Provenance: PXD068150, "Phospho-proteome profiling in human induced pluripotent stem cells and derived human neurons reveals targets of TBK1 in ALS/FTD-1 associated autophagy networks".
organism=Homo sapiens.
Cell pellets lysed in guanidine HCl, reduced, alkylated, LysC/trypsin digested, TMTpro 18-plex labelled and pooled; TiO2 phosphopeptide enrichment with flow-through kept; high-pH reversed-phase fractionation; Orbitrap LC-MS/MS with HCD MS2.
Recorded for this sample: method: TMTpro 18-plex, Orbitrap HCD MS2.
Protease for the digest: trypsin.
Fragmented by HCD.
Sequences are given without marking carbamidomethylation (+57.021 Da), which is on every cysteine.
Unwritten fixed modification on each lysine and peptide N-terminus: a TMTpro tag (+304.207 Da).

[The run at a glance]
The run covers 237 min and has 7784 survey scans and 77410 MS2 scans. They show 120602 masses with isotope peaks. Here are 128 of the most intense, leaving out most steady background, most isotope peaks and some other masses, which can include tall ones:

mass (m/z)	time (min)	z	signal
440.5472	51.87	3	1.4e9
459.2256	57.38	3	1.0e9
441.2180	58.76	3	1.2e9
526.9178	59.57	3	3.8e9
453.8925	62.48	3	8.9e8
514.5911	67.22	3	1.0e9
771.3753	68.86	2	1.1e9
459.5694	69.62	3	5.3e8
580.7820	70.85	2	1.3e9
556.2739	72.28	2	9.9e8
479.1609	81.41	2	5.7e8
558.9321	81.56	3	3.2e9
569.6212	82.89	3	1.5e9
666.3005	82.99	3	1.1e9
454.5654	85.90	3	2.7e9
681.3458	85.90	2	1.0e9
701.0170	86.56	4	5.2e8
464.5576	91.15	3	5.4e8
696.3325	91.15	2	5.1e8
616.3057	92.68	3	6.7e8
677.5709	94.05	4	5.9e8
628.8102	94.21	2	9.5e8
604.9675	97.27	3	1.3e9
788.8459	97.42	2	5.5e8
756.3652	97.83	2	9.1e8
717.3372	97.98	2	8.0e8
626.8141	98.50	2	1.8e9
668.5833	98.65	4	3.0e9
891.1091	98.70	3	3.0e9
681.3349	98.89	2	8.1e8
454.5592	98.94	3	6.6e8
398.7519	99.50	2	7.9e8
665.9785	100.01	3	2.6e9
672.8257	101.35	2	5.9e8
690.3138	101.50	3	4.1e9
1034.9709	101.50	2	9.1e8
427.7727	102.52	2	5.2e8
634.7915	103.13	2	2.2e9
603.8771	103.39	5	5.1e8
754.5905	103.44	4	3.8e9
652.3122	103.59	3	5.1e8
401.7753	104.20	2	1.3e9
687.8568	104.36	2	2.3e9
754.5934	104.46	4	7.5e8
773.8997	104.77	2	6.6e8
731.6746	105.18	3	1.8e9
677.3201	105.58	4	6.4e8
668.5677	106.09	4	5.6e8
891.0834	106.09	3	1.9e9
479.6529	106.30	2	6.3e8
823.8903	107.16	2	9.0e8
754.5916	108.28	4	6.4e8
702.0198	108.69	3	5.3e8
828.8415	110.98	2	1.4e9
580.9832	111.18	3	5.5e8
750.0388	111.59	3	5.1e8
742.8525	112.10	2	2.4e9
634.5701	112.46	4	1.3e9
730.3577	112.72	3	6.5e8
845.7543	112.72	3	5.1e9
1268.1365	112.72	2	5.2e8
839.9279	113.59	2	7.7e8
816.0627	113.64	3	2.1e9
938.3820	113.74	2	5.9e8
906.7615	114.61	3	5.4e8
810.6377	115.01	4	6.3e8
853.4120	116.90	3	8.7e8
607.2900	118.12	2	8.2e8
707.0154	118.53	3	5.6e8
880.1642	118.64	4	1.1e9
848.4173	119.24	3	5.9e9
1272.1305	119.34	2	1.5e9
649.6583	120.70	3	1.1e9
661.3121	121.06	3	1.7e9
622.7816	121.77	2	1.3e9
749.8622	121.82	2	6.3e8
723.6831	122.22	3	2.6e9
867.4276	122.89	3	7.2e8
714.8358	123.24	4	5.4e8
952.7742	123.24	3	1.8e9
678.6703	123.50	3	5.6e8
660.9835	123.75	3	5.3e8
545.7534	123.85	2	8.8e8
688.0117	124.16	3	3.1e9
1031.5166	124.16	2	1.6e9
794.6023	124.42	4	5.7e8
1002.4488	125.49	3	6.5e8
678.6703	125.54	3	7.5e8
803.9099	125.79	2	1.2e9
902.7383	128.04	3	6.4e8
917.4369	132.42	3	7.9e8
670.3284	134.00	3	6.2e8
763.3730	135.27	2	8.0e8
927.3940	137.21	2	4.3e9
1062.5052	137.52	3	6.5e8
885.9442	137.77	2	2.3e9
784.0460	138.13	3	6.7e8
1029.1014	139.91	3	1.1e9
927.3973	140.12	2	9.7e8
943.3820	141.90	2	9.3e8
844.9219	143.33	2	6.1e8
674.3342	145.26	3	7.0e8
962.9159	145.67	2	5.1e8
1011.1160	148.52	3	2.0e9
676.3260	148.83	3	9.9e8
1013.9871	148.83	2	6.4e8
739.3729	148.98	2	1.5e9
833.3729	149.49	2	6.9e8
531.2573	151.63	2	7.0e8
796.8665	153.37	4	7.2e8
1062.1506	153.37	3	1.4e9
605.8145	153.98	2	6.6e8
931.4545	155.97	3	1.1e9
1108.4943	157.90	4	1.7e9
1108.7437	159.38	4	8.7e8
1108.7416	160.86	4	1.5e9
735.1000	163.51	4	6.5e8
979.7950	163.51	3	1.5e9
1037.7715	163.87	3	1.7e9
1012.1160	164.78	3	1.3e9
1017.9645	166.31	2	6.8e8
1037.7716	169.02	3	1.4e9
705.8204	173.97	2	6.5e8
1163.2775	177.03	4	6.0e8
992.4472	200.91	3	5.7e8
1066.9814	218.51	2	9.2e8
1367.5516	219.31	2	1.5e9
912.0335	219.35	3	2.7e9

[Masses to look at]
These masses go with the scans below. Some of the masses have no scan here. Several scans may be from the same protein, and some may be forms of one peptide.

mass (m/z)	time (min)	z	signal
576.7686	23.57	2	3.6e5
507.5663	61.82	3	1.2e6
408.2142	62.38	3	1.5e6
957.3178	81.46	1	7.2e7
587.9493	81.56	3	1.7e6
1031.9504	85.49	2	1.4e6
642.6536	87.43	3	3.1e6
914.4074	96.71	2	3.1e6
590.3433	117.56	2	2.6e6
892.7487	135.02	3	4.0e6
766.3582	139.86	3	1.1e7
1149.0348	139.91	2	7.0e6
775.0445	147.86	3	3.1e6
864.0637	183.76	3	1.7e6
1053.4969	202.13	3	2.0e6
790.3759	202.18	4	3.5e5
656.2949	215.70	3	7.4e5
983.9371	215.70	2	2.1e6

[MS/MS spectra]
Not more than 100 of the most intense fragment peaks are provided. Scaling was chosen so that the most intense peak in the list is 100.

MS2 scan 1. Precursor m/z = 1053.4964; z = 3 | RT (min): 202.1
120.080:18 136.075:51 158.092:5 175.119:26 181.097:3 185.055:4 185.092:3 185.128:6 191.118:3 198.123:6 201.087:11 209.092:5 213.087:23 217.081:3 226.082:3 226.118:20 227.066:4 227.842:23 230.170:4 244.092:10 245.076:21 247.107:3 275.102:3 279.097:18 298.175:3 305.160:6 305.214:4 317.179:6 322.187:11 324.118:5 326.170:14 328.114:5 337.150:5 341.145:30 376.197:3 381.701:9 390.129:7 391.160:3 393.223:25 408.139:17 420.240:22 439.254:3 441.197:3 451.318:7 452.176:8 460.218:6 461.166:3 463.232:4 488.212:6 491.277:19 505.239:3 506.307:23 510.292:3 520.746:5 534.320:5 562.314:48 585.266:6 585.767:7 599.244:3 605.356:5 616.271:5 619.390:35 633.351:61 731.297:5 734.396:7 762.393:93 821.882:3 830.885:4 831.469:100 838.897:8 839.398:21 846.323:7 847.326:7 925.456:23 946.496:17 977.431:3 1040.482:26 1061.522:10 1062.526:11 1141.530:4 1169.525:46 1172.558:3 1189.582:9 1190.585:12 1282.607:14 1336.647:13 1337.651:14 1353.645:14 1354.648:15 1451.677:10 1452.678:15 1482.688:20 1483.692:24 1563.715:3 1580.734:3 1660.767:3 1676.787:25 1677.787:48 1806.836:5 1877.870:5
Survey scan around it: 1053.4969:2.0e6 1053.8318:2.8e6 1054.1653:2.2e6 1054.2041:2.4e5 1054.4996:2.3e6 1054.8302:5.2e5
Suggested sequence: DAAAEYDELAEPQDFQDDPDIIAFR
ID confidence: 99%
Annotation: immonium F 120.08 | immonium Y 136.08 | y1-NH3 158.09 | y1 175.12 | internal-DP-CO 185.09 | internal-LA 185.13 | internal-PQ-CO 198.12 | internal-AE 201.09 | internal-DP 213.09 | internal-DE-CO 217.08 | internal-PQ 226.12 | internal-DE-H2O 227.07 | internal-QD 244.09 | internal-DE 245.08 | internal-YD 279.10 | y2-NH3 305.16 | tag ion 305.21 | y2 322.19 | internal-PDI 326.17 | internal-DDP 328.11 | internal-PQD 341.15 | y3-NH3 376.20 | internal-EYD-H2O 390.13 | internal-QDF 391.16 | y3 393.22 | internal-EYD 408.14 | b1 420.24 | internal-PDII 439.25 | internal-DPDI 441.20 | internal-PQDF 488.21 | b2 491.28 | y4 506.31 | internal-PDIIA 510.29 | a3 534.32 | b3 562.31 | a4 605.36 | internal-PQDFQ 616.27 | y5 619.39 | b4 633.35 | internal-PQDFQD 731.30 | a5 734.40 | b5 762.39 | y7 831.47 | y14++ 838.90 | b6 925.46 | y8 946.50 | b7 1040.48 | y9 1061.52 | y9 isotope 1062.53 | a8 1141.53 | b8 1169.53 | y10-NH3 1172.56 | y10 1189.58 | y10 isotope 1190.59 | b9 1282.61 | y11 1336.65 | y11 isotope 1337.65 | b10 1353.65 | b10 isotope 1354.65 | y12 1451.68 | y12 isotope 1452.68 | b11 1482.69 | b11 isotope 1483.69 | y14 1676.79 | y14 isotope 1677.79

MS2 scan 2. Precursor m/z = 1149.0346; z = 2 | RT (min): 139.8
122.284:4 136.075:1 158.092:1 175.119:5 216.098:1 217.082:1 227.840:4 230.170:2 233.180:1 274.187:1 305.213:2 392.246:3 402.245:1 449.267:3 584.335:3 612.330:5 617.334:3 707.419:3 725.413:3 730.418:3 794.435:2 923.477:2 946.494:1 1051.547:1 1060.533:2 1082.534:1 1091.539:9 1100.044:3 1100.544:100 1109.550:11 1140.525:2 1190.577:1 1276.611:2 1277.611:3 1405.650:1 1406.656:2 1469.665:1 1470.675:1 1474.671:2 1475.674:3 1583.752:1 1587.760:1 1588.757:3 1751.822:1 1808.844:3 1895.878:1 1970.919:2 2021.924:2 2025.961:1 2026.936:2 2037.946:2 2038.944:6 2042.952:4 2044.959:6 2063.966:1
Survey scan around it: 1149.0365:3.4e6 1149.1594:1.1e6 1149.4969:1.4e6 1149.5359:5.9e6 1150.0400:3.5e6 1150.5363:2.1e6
Suggested sequence: SGYIS[+79.9663]ESENSEISQQVR
ID confidence: 99%
Annotation: immonium Y 136.08 | y1-NH3 158.09 | y1 175.12 | y2 274.19 | tag ion 305.21 | b1 392.25 | y3 402.25 | b2 449.27 | a3 584.34 | b3 612.33 | y5 617.33 | b4 725.41 | y6 730.42 | b5-H3PO4 794.44 | b6-H3PO4 923.48 | y8 946.49 | y9 1060.53 | p-H3PO4++ 1100.04 | p-NH3++ 1140.53 | y11 1276.61 | y11 isotope 1277.61 | y12 1405.65 | y12 isotope 1406.66 | b11-H3PO4 1469.67 | b11-H3PO4 isotope 1470.68 | y13-H3PO4 1474.67 | y13-H3PO4 isotope 1475.67 | y14-H3PO4 1587.76

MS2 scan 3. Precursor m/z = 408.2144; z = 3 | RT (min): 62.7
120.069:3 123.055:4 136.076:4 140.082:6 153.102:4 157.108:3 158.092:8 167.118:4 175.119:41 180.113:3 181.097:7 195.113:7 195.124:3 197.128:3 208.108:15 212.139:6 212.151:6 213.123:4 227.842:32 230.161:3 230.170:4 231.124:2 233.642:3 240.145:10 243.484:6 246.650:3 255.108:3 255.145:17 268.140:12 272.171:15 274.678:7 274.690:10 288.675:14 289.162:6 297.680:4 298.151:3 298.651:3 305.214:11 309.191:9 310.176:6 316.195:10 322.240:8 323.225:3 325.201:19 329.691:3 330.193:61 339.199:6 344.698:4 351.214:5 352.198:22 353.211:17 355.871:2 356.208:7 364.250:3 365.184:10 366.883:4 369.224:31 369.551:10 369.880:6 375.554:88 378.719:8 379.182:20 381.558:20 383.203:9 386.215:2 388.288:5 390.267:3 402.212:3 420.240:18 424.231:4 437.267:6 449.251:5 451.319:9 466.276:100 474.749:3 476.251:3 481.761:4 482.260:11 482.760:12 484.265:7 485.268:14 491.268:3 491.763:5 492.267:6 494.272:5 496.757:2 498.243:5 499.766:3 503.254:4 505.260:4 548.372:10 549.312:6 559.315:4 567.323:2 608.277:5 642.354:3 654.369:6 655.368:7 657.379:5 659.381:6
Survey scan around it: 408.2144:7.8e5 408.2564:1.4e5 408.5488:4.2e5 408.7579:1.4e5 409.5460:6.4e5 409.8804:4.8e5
Suggested sequence: DRT[+79.9663]PPPR
ID confidence: 99%
Annotation: y1-H2O 157.11 | y1-NH3 158.09 | internal-PP-CO 167.12 | y1 175.12 | internal-PP 195.11 | y4++ 233.64 | y2-NH3 255.15 | y2 272.17 | b2++ 288.68 | tag ion 305.21 | b3-H3PO4++ 330.19 | y3-H2O 351.21 | y3-NH3 352.20 | y6-H3PO4++ 353.21 | y3 369.22 | p-H3PO4+++ 375.55 | b4-H3PO4++ 378.72 | b3++ 379.18 | p-H2O+++ 402.21 | b1 420.24 | y4-NH3 449.25 | y4 466.28 | y5-H3PO4 549.31 | b2-NH3 559.32 | b3-H3PO4 659.38

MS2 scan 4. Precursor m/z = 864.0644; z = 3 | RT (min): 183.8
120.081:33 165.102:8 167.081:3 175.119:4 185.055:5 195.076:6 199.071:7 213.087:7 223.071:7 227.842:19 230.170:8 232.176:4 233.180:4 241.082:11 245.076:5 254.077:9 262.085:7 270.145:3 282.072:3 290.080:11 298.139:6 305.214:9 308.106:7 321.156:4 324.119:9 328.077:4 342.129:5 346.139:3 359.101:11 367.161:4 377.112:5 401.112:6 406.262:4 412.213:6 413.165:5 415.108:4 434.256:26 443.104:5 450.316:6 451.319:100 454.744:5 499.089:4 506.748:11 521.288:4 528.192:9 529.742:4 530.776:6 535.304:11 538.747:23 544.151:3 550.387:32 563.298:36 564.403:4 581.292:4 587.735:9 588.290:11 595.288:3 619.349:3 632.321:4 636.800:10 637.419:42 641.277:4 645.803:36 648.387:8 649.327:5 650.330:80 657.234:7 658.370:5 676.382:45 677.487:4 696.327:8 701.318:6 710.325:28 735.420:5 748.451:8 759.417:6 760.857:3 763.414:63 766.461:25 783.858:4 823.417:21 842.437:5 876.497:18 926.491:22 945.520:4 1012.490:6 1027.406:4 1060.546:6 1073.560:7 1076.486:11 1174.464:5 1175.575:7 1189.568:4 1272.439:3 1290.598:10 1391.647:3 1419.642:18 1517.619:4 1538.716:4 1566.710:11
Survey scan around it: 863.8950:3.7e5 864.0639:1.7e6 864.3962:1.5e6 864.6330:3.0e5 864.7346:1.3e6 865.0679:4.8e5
Suggested sequence: ETDILS[+79.9663]DDDEFCESVK
ID confidence: 99%
Annotation: immonium F 120.08 | internal-DE 245.08 | internal-CE-CO 262.09 | internal-CE 290.08 | tag ion 305.21 | internal-FC 308.11 | internal-CES-H2O 359.10 | internal-CES 377.11 | a1 406.26 | b1 434.26 | y1 451.32 | y5-H2O++ 454.74 | b2 535.30 | y2 550.39 | b3-H2O 632.32 | y3 637.42 | b3 650.33 | a4 735.42 | y4-H2O 748.45 | b4 763.41 | y4 766.46 | b5 876.50 | y5 926.49 | b6-H3PO4 945.52 | b7-H3PO4 1060.55 | y6 1073.56 | b8-H3PO4 1175.58 | b9-H3PO4 1290.60 | b10-H3PO4 1419.64 | b10 1517.62 | b11-H3PO4 1566.71

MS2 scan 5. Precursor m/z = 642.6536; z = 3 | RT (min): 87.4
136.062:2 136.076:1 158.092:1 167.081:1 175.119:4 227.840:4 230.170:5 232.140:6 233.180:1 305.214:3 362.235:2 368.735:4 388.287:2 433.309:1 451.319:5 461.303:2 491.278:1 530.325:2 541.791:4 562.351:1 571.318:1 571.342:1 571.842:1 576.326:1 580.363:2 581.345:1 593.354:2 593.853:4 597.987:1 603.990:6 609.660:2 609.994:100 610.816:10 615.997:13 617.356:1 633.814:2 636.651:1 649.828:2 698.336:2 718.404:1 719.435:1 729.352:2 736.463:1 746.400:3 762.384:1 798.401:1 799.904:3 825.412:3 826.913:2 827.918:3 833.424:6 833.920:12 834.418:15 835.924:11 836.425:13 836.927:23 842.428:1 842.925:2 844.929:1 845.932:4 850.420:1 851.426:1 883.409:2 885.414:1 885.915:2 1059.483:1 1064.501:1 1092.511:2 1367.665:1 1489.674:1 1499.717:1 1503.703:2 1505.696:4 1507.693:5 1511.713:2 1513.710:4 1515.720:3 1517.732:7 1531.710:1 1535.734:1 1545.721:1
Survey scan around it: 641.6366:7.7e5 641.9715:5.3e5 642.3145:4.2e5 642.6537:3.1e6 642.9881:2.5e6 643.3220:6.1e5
Suggested sequence: GVS[+79.9663]SESSGDREK
ID confidence: 95%
Annotation: tag ion 305.21 | b1 362.24 | y3++ 368.74 | a2 433.31 | y1 451.32 | b2 461.30 | b3-H3PO4 530.33 | y7++ 541.79 | y2-H2O 562.35 | y2 580.36 | p-H3PO4+++ 609.99 | b4-H3PO4 617.36 | p-H2O+++ 636.65 | y9++ 649.83 | y3-NH3 719.44 | y3 736.46 | b5-H3PO4 746.40 | b6-H3PO4 833.42 | b9-H3PO4 1092.51 | y10-H3PO4 1367.67

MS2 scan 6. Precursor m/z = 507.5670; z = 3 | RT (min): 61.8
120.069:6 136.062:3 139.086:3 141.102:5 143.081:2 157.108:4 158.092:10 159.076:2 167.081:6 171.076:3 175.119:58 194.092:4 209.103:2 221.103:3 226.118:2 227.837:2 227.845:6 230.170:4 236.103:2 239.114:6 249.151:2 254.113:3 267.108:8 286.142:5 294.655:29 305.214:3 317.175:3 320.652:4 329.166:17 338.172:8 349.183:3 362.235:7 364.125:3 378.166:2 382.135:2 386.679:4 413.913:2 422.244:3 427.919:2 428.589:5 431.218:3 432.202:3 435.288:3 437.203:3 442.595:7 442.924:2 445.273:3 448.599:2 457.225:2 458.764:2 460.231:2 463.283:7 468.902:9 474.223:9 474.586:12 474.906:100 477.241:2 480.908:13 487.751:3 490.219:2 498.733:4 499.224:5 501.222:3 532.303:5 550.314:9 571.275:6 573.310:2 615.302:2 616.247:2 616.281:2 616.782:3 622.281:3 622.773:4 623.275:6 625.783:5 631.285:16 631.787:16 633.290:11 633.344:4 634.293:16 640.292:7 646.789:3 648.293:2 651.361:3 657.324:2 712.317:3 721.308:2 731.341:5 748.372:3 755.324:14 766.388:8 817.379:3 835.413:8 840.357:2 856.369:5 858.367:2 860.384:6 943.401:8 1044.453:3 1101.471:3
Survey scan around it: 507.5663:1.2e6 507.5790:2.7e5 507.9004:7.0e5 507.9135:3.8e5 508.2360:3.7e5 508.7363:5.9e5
Suggested sequence: GTSTDS[+79.9663]PCRR
ID confidence: 99%
Annotation: y1-H2O 157.11 | y1-NH3 158.09 | y1 175.12 | y4-NH3++ 286.14 | y4++ 294.66 | tag ion 305.21 | y5-H3PO4++ 329.17 | b1 362.24 | y6-H3PO4++ 386.68 | a2 435.29 | y7-H3PO4++ 437.20 | b2-H2O 445.27 | b2 463.28 | y3-NH3 474.22 | p-H3PO4+++ 474.91 | b3-H2O 532.30 | b3 550.31 | y4-NH3 571.28 | b4 651.36 | y5-H3PO4 657.32 | b5-H2O 748.37 | b5 766.39 | b6-H3PO4 835.41

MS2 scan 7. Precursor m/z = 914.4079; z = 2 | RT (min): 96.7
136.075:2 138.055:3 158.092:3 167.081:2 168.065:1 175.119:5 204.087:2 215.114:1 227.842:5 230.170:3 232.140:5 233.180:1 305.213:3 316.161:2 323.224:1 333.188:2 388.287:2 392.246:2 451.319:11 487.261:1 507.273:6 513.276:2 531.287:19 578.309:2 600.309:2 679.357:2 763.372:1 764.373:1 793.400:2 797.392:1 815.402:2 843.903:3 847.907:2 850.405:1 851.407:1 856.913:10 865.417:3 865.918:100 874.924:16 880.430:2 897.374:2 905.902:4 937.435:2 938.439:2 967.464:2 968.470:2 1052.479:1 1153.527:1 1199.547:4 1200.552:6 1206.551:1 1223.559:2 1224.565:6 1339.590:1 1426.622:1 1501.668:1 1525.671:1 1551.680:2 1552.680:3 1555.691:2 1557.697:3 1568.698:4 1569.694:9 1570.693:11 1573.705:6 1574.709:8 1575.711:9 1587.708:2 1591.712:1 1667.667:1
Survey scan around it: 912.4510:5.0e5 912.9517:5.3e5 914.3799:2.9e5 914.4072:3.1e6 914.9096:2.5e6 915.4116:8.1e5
Suggested sequence: SN[+0.9840]AT[+79.9663]NSSYSPTTGR
ID confidence: 80%
Annotation: immonium Y 136.08 | y1-NH3 158.09 | y1 175.12 | y2-NH3 215.11 | y2 232.14 | tag ion 305.21 | y3-NH3 316.16 | y3 333.19 | b1 392.25 | b2 507.27 | y5-H2O 513.28 | y5 531.29 | b3 578.31 | y6-H2O 600.31 | y7-H2O 763.37 | y8-H2O 850.41 | y8-H2O isotope 851.41 | p-H3PO4++ 865.42 | y9-H2O 937.44 | b9-H3PO4 1199.55 | y12-H3PO4 1223.56

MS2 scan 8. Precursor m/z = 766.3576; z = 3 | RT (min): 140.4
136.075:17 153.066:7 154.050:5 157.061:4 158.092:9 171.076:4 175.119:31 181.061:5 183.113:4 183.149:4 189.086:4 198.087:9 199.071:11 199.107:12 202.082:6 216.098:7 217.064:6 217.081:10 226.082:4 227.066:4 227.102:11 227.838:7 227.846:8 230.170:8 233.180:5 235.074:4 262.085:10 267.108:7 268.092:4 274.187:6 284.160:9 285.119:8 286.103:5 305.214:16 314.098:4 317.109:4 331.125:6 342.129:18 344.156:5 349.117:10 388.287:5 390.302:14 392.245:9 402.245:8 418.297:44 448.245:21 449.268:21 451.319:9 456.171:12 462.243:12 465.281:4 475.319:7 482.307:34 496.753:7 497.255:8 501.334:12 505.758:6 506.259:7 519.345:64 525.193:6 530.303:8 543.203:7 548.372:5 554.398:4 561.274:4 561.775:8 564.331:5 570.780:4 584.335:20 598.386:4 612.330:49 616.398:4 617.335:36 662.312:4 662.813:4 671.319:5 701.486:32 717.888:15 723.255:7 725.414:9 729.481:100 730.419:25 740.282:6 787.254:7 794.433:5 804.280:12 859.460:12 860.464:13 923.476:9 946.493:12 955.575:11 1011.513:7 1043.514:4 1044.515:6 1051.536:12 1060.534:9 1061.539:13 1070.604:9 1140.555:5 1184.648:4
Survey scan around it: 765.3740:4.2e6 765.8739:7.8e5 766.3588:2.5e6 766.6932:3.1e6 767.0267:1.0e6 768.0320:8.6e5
The same neutral mass as scan 2, at another charge. The peaks in common include scan 2's b4, y1, y2, y3, y5, y6, y8 and y9.
Suggested sequence: SGYIS[+79.9663]ESENSEISQQVR
ID confidence: 98%
Annotation: immonium Y 136.08 | y1-NH3 158.09 | y1 175.12 | y2 274.19 | tag ion 305.21 | internal-SEN 331.13 | internal-SQQ 344.16 | b1 392.25 | y3 402.25 | b2 449.27 | y4 530.30 | a3 584.34 | b3 612.33 | y5 617.34 | b4 725.41 | y6 730.42 | b5-H3PO4 794.43 | y7 859.46 | b6-H3PO4 923.48 | y8 946.49 | y9-NH3 1043.51 | y9 1060.53

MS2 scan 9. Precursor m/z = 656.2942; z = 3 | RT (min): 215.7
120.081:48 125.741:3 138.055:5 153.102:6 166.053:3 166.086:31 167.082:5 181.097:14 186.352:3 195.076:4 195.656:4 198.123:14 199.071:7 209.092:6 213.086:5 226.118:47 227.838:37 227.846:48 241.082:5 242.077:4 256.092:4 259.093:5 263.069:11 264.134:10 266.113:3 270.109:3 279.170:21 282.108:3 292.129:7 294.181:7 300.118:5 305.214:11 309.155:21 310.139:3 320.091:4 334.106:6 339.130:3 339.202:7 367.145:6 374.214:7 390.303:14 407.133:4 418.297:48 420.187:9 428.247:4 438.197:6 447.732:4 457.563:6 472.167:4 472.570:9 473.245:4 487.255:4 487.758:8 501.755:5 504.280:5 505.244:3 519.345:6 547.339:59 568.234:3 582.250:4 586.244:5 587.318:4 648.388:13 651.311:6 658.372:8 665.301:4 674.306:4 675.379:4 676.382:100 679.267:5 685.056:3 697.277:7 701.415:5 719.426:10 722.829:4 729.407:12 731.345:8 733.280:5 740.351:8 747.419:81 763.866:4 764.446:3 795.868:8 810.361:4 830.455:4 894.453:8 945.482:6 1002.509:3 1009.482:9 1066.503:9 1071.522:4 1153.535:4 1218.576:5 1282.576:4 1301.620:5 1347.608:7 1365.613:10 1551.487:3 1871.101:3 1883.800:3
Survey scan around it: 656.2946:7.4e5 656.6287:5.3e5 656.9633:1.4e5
Suggested sequence: IEEAM[+15.9949]DGSET[+79.9663]PQLF
ID confidence: 99%
Annotation: immonium F 120.08 | y1 166.09 | internal-PQ-CO 198.12 | internal-PQ 226.12 | internal-EE-H2O 241.08 | internal-EE 259.09 | internal-M[+15.9949]D 263.07 | y2 279.17 | tag ion 305.21 | internal-M[+15.9949]DG 320.09 | internal-AM[+15.9949]D 334.11 | internal-PQL 339.20 | a1 390.30 | internal-T[+79.9663]PQ 407.13 | b1 418.30 | y4-NH3 487.26 | y4 504.28 | a2 519.35 | b2 547.34 | y5-H3PO4 587.32 | a3 648.39 | b3-H2O 658.37 | b3 676.38 | a4 719.43 | b4-H2O 729.41 | b4 747.42 | b5-CH4SO 830.46 | b5 894.45 | b6-CH4SO 945.48 | b7-CH4SO 1002.51 | b6 1009.48 | b7 1066.50 | b8 1153.54 | b9-CH4SO 1218.58 | b9 1282.58 | b10-H3PO4 1365.61

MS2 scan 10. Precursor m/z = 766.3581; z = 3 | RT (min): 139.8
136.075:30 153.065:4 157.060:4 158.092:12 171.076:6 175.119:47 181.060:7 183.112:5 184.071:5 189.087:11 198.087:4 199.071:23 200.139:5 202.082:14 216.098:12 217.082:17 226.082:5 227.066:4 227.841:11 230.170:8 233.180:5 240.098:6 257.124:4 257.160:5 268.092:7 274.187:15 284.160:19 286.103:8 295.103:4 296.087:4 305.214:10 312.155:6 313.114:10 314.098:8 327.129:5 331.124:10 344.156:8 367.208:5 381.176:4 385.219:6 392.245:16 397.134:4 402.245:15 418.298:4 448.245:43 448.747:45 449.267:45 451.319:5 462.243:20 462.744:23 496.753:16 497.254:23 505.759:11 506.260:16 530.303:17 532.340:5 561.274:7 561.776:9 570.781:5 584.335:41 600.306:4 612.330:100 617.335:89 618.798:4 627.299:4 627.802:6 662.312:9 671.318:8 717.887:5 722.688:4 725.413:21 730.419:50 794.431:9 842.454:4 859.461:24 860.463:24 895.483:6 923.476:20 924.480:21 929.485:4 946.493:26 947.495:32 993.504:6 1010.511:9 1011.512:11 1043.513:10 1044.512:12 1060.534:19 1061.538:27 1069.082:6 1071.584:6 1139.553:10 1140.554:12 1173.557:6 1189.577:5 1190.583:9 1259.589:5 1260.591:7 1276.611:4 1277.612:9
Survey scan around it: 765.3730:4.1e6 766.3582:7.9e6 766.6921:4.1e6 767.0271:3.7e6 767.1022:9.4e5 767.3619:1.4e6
Same precursor as scan 8. Shared peaks include scan 8's y2, y3, y4, y5, y6, y7, y8 and y9.
Suggested sequence: SGYIS[+79.9663]ESENSEISQQVR
ID confidence: 99%
Annotation: immonium Y 136.08 | y1-NH3 158.09 | y1 175.12 | internal-NS-H2O 184.07 | internal-ES-CO 189.09 | internal-SQ-H2O 198.09 | internal-ES-H2O 199.07 | internal-NS 202.08 | internal-SQ 216.10 | internal-ES 217.08 | internal-QQ 257.12 | y2-NH3 257.16 | y2 274.19 | tag ion 305.21 | internal-SEN-H2O 313.11 | internal-SEN 331.12 | internal-SQQ 344.16 | y3-NH3 385.22 | b1 392.25 | y3 402.25 | b2 449.27 | y4 530.30 | a3 584.34 | y5-NH3 600.31 | b3 612.33 | y5 617.34 | b4 725.41 | y6 730.42 | b5-H3PO4 794.43 | y7 859.46 | y7 isotope 860.46 | b6-H3PO4 923.48 | b6-H3PO4 isotope 924.48 | y8 946.49 | b7-H3PO4 1010.51 | b7-H3PO4 isotope 1011.51 | y9-NH3 1043.51 | y9-NH3 isotope 1044.51 | y9 1060.53 | b8-H3PO4 1139.55 | b8-H3PO4 isotope 1140.55 | y10 1189.58 | y11-NH3 1259.59 | y11-NH3 isotope 1260.59 | y11 1276.61

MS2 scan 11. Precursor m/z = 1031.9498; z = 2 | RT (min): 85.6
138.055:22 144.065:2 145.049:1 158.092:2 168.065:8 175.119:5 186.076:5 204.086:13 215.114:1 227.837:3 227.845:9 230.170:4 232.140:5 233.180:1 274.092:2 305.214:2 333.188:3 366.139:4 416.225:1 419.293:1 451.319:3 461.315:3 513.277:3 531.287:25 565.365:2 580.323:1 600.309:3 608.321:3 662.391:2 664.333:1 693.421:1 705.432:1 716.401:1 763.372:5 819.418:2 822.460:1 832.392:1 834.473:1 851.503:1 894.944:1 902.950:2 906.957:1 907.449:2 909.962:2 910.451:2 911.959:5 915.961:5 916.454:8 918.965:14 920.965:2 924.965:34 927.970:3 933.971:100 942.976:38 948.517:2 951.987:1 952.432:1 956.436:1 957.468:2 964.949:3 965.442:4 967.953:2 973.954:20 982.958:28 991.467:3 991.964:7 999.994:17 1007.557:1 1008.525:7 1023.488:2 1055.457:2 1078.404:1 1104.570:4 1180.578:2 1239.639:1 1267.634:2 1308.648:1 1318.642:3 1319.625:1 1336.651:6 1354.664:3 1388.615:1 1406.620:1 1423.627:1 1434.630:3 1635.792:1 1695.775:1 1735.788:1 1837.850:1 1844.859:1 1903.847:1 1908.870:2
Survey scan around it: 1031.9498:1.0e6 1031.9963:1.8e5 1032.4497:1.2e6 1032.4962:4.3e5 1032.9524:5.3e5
Suggested sequence: RSNATNSS[+79.9663]YS[+79.9663]PTTGR
ID confidence: 60%
Not ruled out: RSNATNS[+79.9663]SYS[+79.9663]PTTGR 30%
Positional isomers that this scan does not fully resolve.
Annotation (first sequence): y1-NH3 158.09 | y1 175.12 | y2-NH3 215.11 | y2 232.14 | tag ion 305.21 | y3 333.19 | y4-H2O 416.23 | b1 461.32 | y5-H2O 513.28 | y5 531.29 | y6-H3PO4 600.31 | b3 662.39 | b4-NH3 716.40 | y7-H3PO4 763.37 | b5 834.47 | b6 948.52 | p-H3PO4++ 982.96 | b8-H3PO4 1104.57 | b9-H3PO4 1267.63 | b10-H3PO4 1434.63

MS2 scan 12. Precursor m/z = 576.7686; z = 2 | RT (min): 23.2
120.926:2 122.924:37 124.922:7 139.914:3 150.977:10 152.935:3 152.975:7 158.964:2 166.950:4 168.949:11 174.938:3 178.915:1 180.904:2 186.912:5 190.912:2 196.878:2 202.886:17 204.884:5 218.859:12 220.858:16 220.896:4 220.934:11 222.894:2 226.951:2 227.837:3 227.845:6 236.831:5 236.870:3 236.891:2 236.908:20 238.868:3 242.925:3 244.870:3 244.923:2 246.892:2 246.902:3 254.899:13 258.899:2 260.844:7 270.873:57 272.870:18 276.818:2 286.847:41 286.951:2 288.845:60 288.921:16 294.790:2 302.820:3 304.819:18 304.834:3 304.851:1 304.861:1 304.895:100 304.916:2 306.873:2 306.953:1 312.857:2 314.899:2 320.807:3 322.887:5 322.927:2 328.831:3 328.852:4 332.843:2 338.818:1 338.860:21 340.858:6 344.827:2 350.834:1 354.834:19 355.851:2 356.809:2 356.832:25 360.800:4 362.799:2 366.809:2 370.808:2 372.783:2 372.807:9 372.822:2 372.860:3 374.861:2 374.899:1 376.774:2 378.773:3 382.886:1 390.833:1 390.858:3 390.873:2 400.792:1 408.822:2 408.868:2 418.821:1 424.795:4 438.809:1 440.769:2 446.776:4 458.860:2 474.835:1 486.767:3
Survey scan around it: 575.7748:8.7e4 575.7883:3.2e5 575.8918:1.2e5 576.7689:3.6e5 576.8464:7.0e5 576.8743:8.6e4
Suggested sequence: unknown

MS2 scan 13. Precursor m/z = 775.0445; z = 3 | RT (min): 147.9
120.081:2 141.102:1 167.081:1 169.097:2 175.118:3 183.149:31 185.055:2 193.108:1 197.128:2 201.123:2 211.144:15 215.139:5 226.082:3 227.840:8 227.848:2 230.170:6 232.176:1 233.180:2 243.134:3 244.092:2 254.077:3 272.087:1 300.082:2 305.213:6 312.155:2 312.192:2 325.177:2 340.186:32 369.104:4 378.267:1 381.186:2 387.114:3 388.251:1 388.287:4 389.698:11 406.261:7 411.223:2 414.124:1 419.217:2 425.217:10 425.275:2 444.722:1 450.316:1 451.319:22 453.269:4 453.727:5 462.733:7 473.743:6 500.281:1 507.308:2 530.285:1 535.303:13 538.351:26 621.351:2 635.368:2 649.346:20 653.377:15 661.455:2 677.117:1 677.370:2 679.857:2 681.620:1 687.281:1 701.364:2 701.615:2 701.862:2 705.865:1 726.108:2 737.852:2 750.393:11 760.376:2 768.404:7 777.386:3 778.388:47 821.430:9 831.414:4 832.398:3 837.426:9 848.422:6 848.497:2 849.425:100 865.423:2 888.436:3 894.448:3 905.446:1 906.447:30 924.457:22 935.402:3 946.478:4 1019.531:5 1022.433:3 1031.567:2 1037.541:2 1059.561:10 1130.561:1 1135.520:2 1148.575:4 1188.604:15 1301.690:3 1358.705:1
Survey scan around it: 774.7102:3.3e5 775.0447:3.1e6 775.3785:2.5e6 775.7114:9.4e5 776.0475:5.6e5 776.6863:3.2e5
Suggested sequence: TENEAPIEISS[+79.9663]DDSK
ID confidence: 99%
Annotation: internal-AP-CO 141.10 | internal-AP 169.10 | internal-PI-CO 183.15 | internal-IS 201.12 | internal-PI 211.14 | internal-IE-CO 215.14 | internal-EN-H2O 226.08 | internal-IE 243.13 | internal-EN 244.09 | tag ion 305.21 | internal-PIE 340.19 | a1 378.27 | b1 406.26 | internal-EAPI 411.22 | y5-H3PO4++ 419.22 | y1 451.32 | internal-PIEI 453.27 | y6-H3PO4++ 462.73 | a2 507.31 | b2 535.30 | y2 538.35 | a3 621.35 | y3-H2O 635.37 | b3 649.35 | y3 653.38 | y10++ 737.85 | y4-H2O 750.39 | b4-H2O 760.38 | y4 768.40 | b4 778.39 | a5 821.43 | b5-H2O 831.41 | b5-NH3 832.40 | y5-H3PO4 837.43 | b5 849.43 | y6-H3PO4 924.46 | y5 935.40 | b6 946.48 | y6 1022.43 | a7 1031.57 | y7-H3PO4 1037.54 | b7 1059.56 | y7 1135.52 | b8 1188.60 | b9 1301.69

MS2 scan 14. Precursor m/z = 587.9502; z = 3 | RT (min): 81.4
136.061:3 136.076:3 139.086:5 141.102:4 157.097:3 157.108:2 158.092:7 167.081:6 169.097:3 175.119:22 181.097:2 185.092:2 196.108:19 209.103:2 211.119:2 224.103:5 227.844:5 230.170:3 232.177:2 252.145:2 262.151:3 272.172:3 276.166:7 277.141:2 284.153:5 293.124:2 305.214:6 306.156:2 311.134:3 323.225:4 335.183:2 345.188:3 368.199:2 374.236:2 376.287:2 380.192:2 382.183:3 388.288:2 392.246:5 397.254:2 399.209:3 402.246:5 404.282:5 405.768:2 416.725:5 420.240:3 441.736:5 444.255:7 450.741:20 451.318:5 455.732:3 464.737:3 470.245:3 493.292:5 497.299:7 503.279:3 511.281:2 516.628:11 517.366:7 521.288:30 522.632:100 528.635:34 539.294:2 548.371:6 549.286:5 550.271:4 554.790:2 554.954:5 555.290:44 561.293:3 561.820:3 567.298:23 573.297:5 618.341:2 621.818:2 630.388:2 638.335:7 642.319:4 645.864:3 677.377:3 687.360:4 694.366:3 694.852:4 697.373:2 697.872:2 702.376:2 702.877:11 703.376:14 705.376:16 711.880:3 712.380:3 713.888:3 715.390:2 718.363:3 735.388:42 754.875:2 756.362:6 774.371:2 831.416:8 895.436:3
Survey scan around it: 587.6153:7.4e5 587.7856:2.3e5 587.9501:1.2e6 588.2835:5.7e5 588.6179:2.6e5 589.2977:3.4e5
Suggested sequence: VIHRNS[+79.9663]EVS[+79.9663]TR
ID confidence: 98%
Annotation: y1-H2O 157.11 | y1-NH3 158.09 | y1 175.12 | y2 276.17 | tag ion 305.21 | y3-H3PO4 345.19 | a1 376.29 | b4-NH3++ 397.25 | b1 404.28 | b4++ 405.77 | y4-H3PO4 444.26 | b6-H3PO4++ 497.30 | b2 517.37 | p-H3PO4+++ 555.29 | b7-H3PO4++ 561.82 | y5-H3PO4 573.30 | b9-H3PO4++ 694.85
Probable second peptide in the scan: SEPSGS[+79.9663]PPAPAHSR/3 at m/z 587.61, with y2 262.15 | y3 399.21 | y4 470.25 | b2 521.29 | y5 567.30 | b3 618.34 | y6 638.34 | b4 705.38 | y7 735.39

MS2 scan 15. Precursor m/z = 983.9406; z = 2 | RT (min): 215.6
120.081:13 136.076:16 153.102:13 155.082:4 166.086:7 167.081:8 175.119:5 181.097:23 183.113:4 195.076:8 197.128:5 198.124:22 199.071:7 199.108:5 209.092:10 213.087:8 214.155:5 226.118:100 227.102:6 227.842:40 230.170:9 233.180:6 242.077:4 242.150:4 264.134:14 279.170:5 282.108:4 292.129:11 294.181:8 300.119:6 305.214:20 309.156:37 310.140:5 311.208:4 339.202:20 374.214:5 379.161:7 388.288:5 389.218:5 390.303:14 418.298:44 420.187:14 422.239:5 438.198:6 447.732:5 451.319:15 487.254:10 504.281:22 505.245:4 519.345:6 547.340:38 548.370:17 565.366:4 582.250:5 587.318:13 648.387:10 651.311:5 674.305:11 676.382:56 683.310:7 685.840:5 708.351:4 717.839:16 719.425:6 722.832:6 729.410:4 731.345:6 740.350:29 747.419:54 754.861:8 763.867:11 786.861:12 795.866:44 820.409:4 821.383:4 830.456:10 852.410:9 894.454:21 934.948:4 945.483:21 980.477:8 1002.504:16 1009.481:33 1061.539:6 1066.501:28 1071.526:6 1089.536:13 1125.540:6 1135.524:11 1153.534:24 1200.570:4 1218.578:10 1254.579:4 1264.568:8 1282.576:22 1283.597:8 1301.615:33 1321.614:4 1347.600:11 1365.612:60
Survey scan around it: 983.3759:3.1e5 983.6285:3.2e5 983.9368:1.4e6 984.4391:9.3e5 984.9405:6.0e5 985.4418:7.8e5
The same neutral mass as scan 9, in a different charge state and at about the same time. Recurring here: that scan's b5, b6, b7, b8, b9, y1, y2 and y4.
Suggested sequence: IEEAM[+15.9949]DGSET[+79.9663]PQLF
ID confidence: 99%
Annotation: immonium F 120.08 | y1 166.09 | y2 279.17 | tag ion 305.21 | internal-PQL 339.20 | y3-H2O 389.22 | a1 390.30 | b1 418.30 | y4-NH3 487.25 | y4 504.28 | a2 519.35 | b2 547.34 | y5-H3PO4 587.32 | a3 648.39 | b3 676.38 | a4 719.43 | b4-H2O 729.41 | b4 747.42 | b5-CH4SO 830.46 | b5 894.45 | p-H3PO4++ 934.95 | b6-CH4SO 945.48 | b7-CH4SO 1002.50 | b6 1009.48 | b7 1066.50 | b8-CH4SO 1089.54 | a8 1125.54 | b8-H2O 1135.52 | b8 1153.53 | b9-CH4SO 1218.58 | a9 1254.58 | b9-H2O 1264.57 | b9 1282.58 | b10-H3PO4 1365.61

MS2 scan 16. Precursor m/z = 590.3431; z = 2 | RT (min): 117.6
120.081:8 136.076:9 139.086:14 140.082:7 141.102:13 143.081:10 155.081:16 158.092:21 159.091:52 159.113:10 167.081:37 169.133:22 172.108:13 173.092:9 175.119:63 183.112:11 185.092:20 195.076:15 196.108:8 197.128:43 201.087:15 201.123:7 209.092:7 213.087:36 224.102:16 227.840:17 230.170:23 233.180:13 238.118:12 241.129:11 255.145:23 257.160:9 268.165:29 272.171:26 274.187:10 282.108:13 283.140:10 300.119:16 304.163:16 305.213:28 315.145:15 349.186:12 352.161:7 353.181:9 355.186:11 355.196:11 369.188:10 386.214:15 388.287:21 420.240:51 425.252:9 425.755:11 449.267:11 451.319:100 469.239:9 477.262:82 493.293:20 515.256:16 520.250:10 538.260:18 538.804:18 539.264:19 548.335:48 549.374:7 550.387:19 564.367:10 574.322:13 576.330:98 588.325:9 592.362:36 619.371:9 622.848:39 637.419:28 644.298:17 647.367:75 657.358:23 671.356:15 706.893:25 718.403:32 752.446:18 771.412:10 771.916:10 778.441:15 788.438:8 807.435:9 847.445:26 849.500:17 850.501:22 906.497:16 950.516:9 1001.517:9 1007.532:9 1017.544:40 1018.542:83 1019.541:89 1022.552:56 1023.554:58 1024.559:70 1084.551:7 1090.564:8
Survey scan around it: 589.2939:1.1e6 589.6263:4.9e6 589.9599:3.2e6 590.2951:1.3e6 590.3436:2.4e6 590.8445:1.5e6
Suggested sequence: STVWQVR
ID confidence: 90%
Annotation: y1-NH3 158.09 | immonium W 159.09 | y1 175.12 | y2-NH3 257.16 | y2 274.19 | tag ion 305.21 | y6-NH3++ 386.21 | b2 493.29 | a3 564.37 | y4 588.33 | b3 592.36 | y6-NH3 771.41 | b4 778.44 | y6 788.44 | b5 906.50

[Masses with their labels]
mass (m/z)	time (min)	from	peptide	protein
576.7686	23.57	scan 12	no label	-
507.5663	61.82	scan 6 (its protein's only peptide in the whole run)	GTSTDS[+79.9663]PCRR	MAPK8IP1 (rests on one peptide)
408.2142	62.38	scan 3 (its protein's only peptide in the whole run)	DRT[+79.9663]PPPR	RPS26P11 (or a close relative) (rests on one peptide)
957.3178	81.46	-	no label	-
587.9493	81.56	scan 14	VIHRNS[+79.9663]EVS[+79.9663]TR	TIAM1
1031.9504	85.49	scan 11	RSNATNSS[+79.9663]YS[+79.9663]PTTGR (site uncertain)	TIAM1
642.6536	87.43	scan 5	GVS[+79.9663]SESSGDREK	SF3B2
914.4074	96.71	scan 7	SN[+0.9840]AT[+79.9663]NSSYSPTTGR (uncertain)	TIAM1, if the peptide is right
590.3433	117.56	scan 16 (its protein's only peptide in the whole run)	STVWQVR	DNAAF10 (rests on one peptide)
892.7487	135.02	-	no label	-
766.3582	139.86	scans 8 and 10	SGYIS[+79.9663]ESENSEISQQVR	ATAD5
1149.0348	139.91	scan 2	SGYIS[+79.9663]ESENSEISQQVR	ATAD5
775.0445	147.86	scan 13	TENEAPIEISS[+79.9663]DDSK	ATAD5
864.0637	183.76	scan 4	ETDILS[+79.9663]DDDEFCESVK	TIAM1
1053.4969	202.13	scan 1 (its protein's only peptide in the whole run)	DAAAEYDELAEPQDFQDDPDIIAFR	DCTN4 (rests on one peptide)
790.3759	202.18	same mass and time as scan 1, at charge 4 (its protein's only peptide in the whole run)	DAAAEYDELAEPQDFQDDPDIIAFR	DCTN4 (rests on one peptide)
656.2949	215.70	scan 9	IEEAM[+15.9949]DGSET[+79.9663]PQLF	SF3B2
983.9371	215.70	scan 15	IEEAM[+15.9949]DGSET[+79.9663]PQLF	SF3B2

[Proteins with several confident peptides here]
- Scans 2, 8, 10 and 13: 2 peptides of ATPase family AAA domain-containing protein 5 (ATAD5, Q96QE3). These scans cover residues 128-142 and 302-318 of its 1844 residues.
- Scans 4, 11 and 14: 3 peptides of Rho guanine nucleotide exchange factor TIAM1 (TIAM1, Q13009). These scans cover residues 47-57, 349-363 and 1501-1516 of its 1591 residues. Scan 7 may belong here too.
- Scans 5, 9 and 15: 2 peptides of Splicing factor 3B subunit 2 (SF3B2, Q13435). These scans cover residues 341-352 and 771-784 of its 895 residues.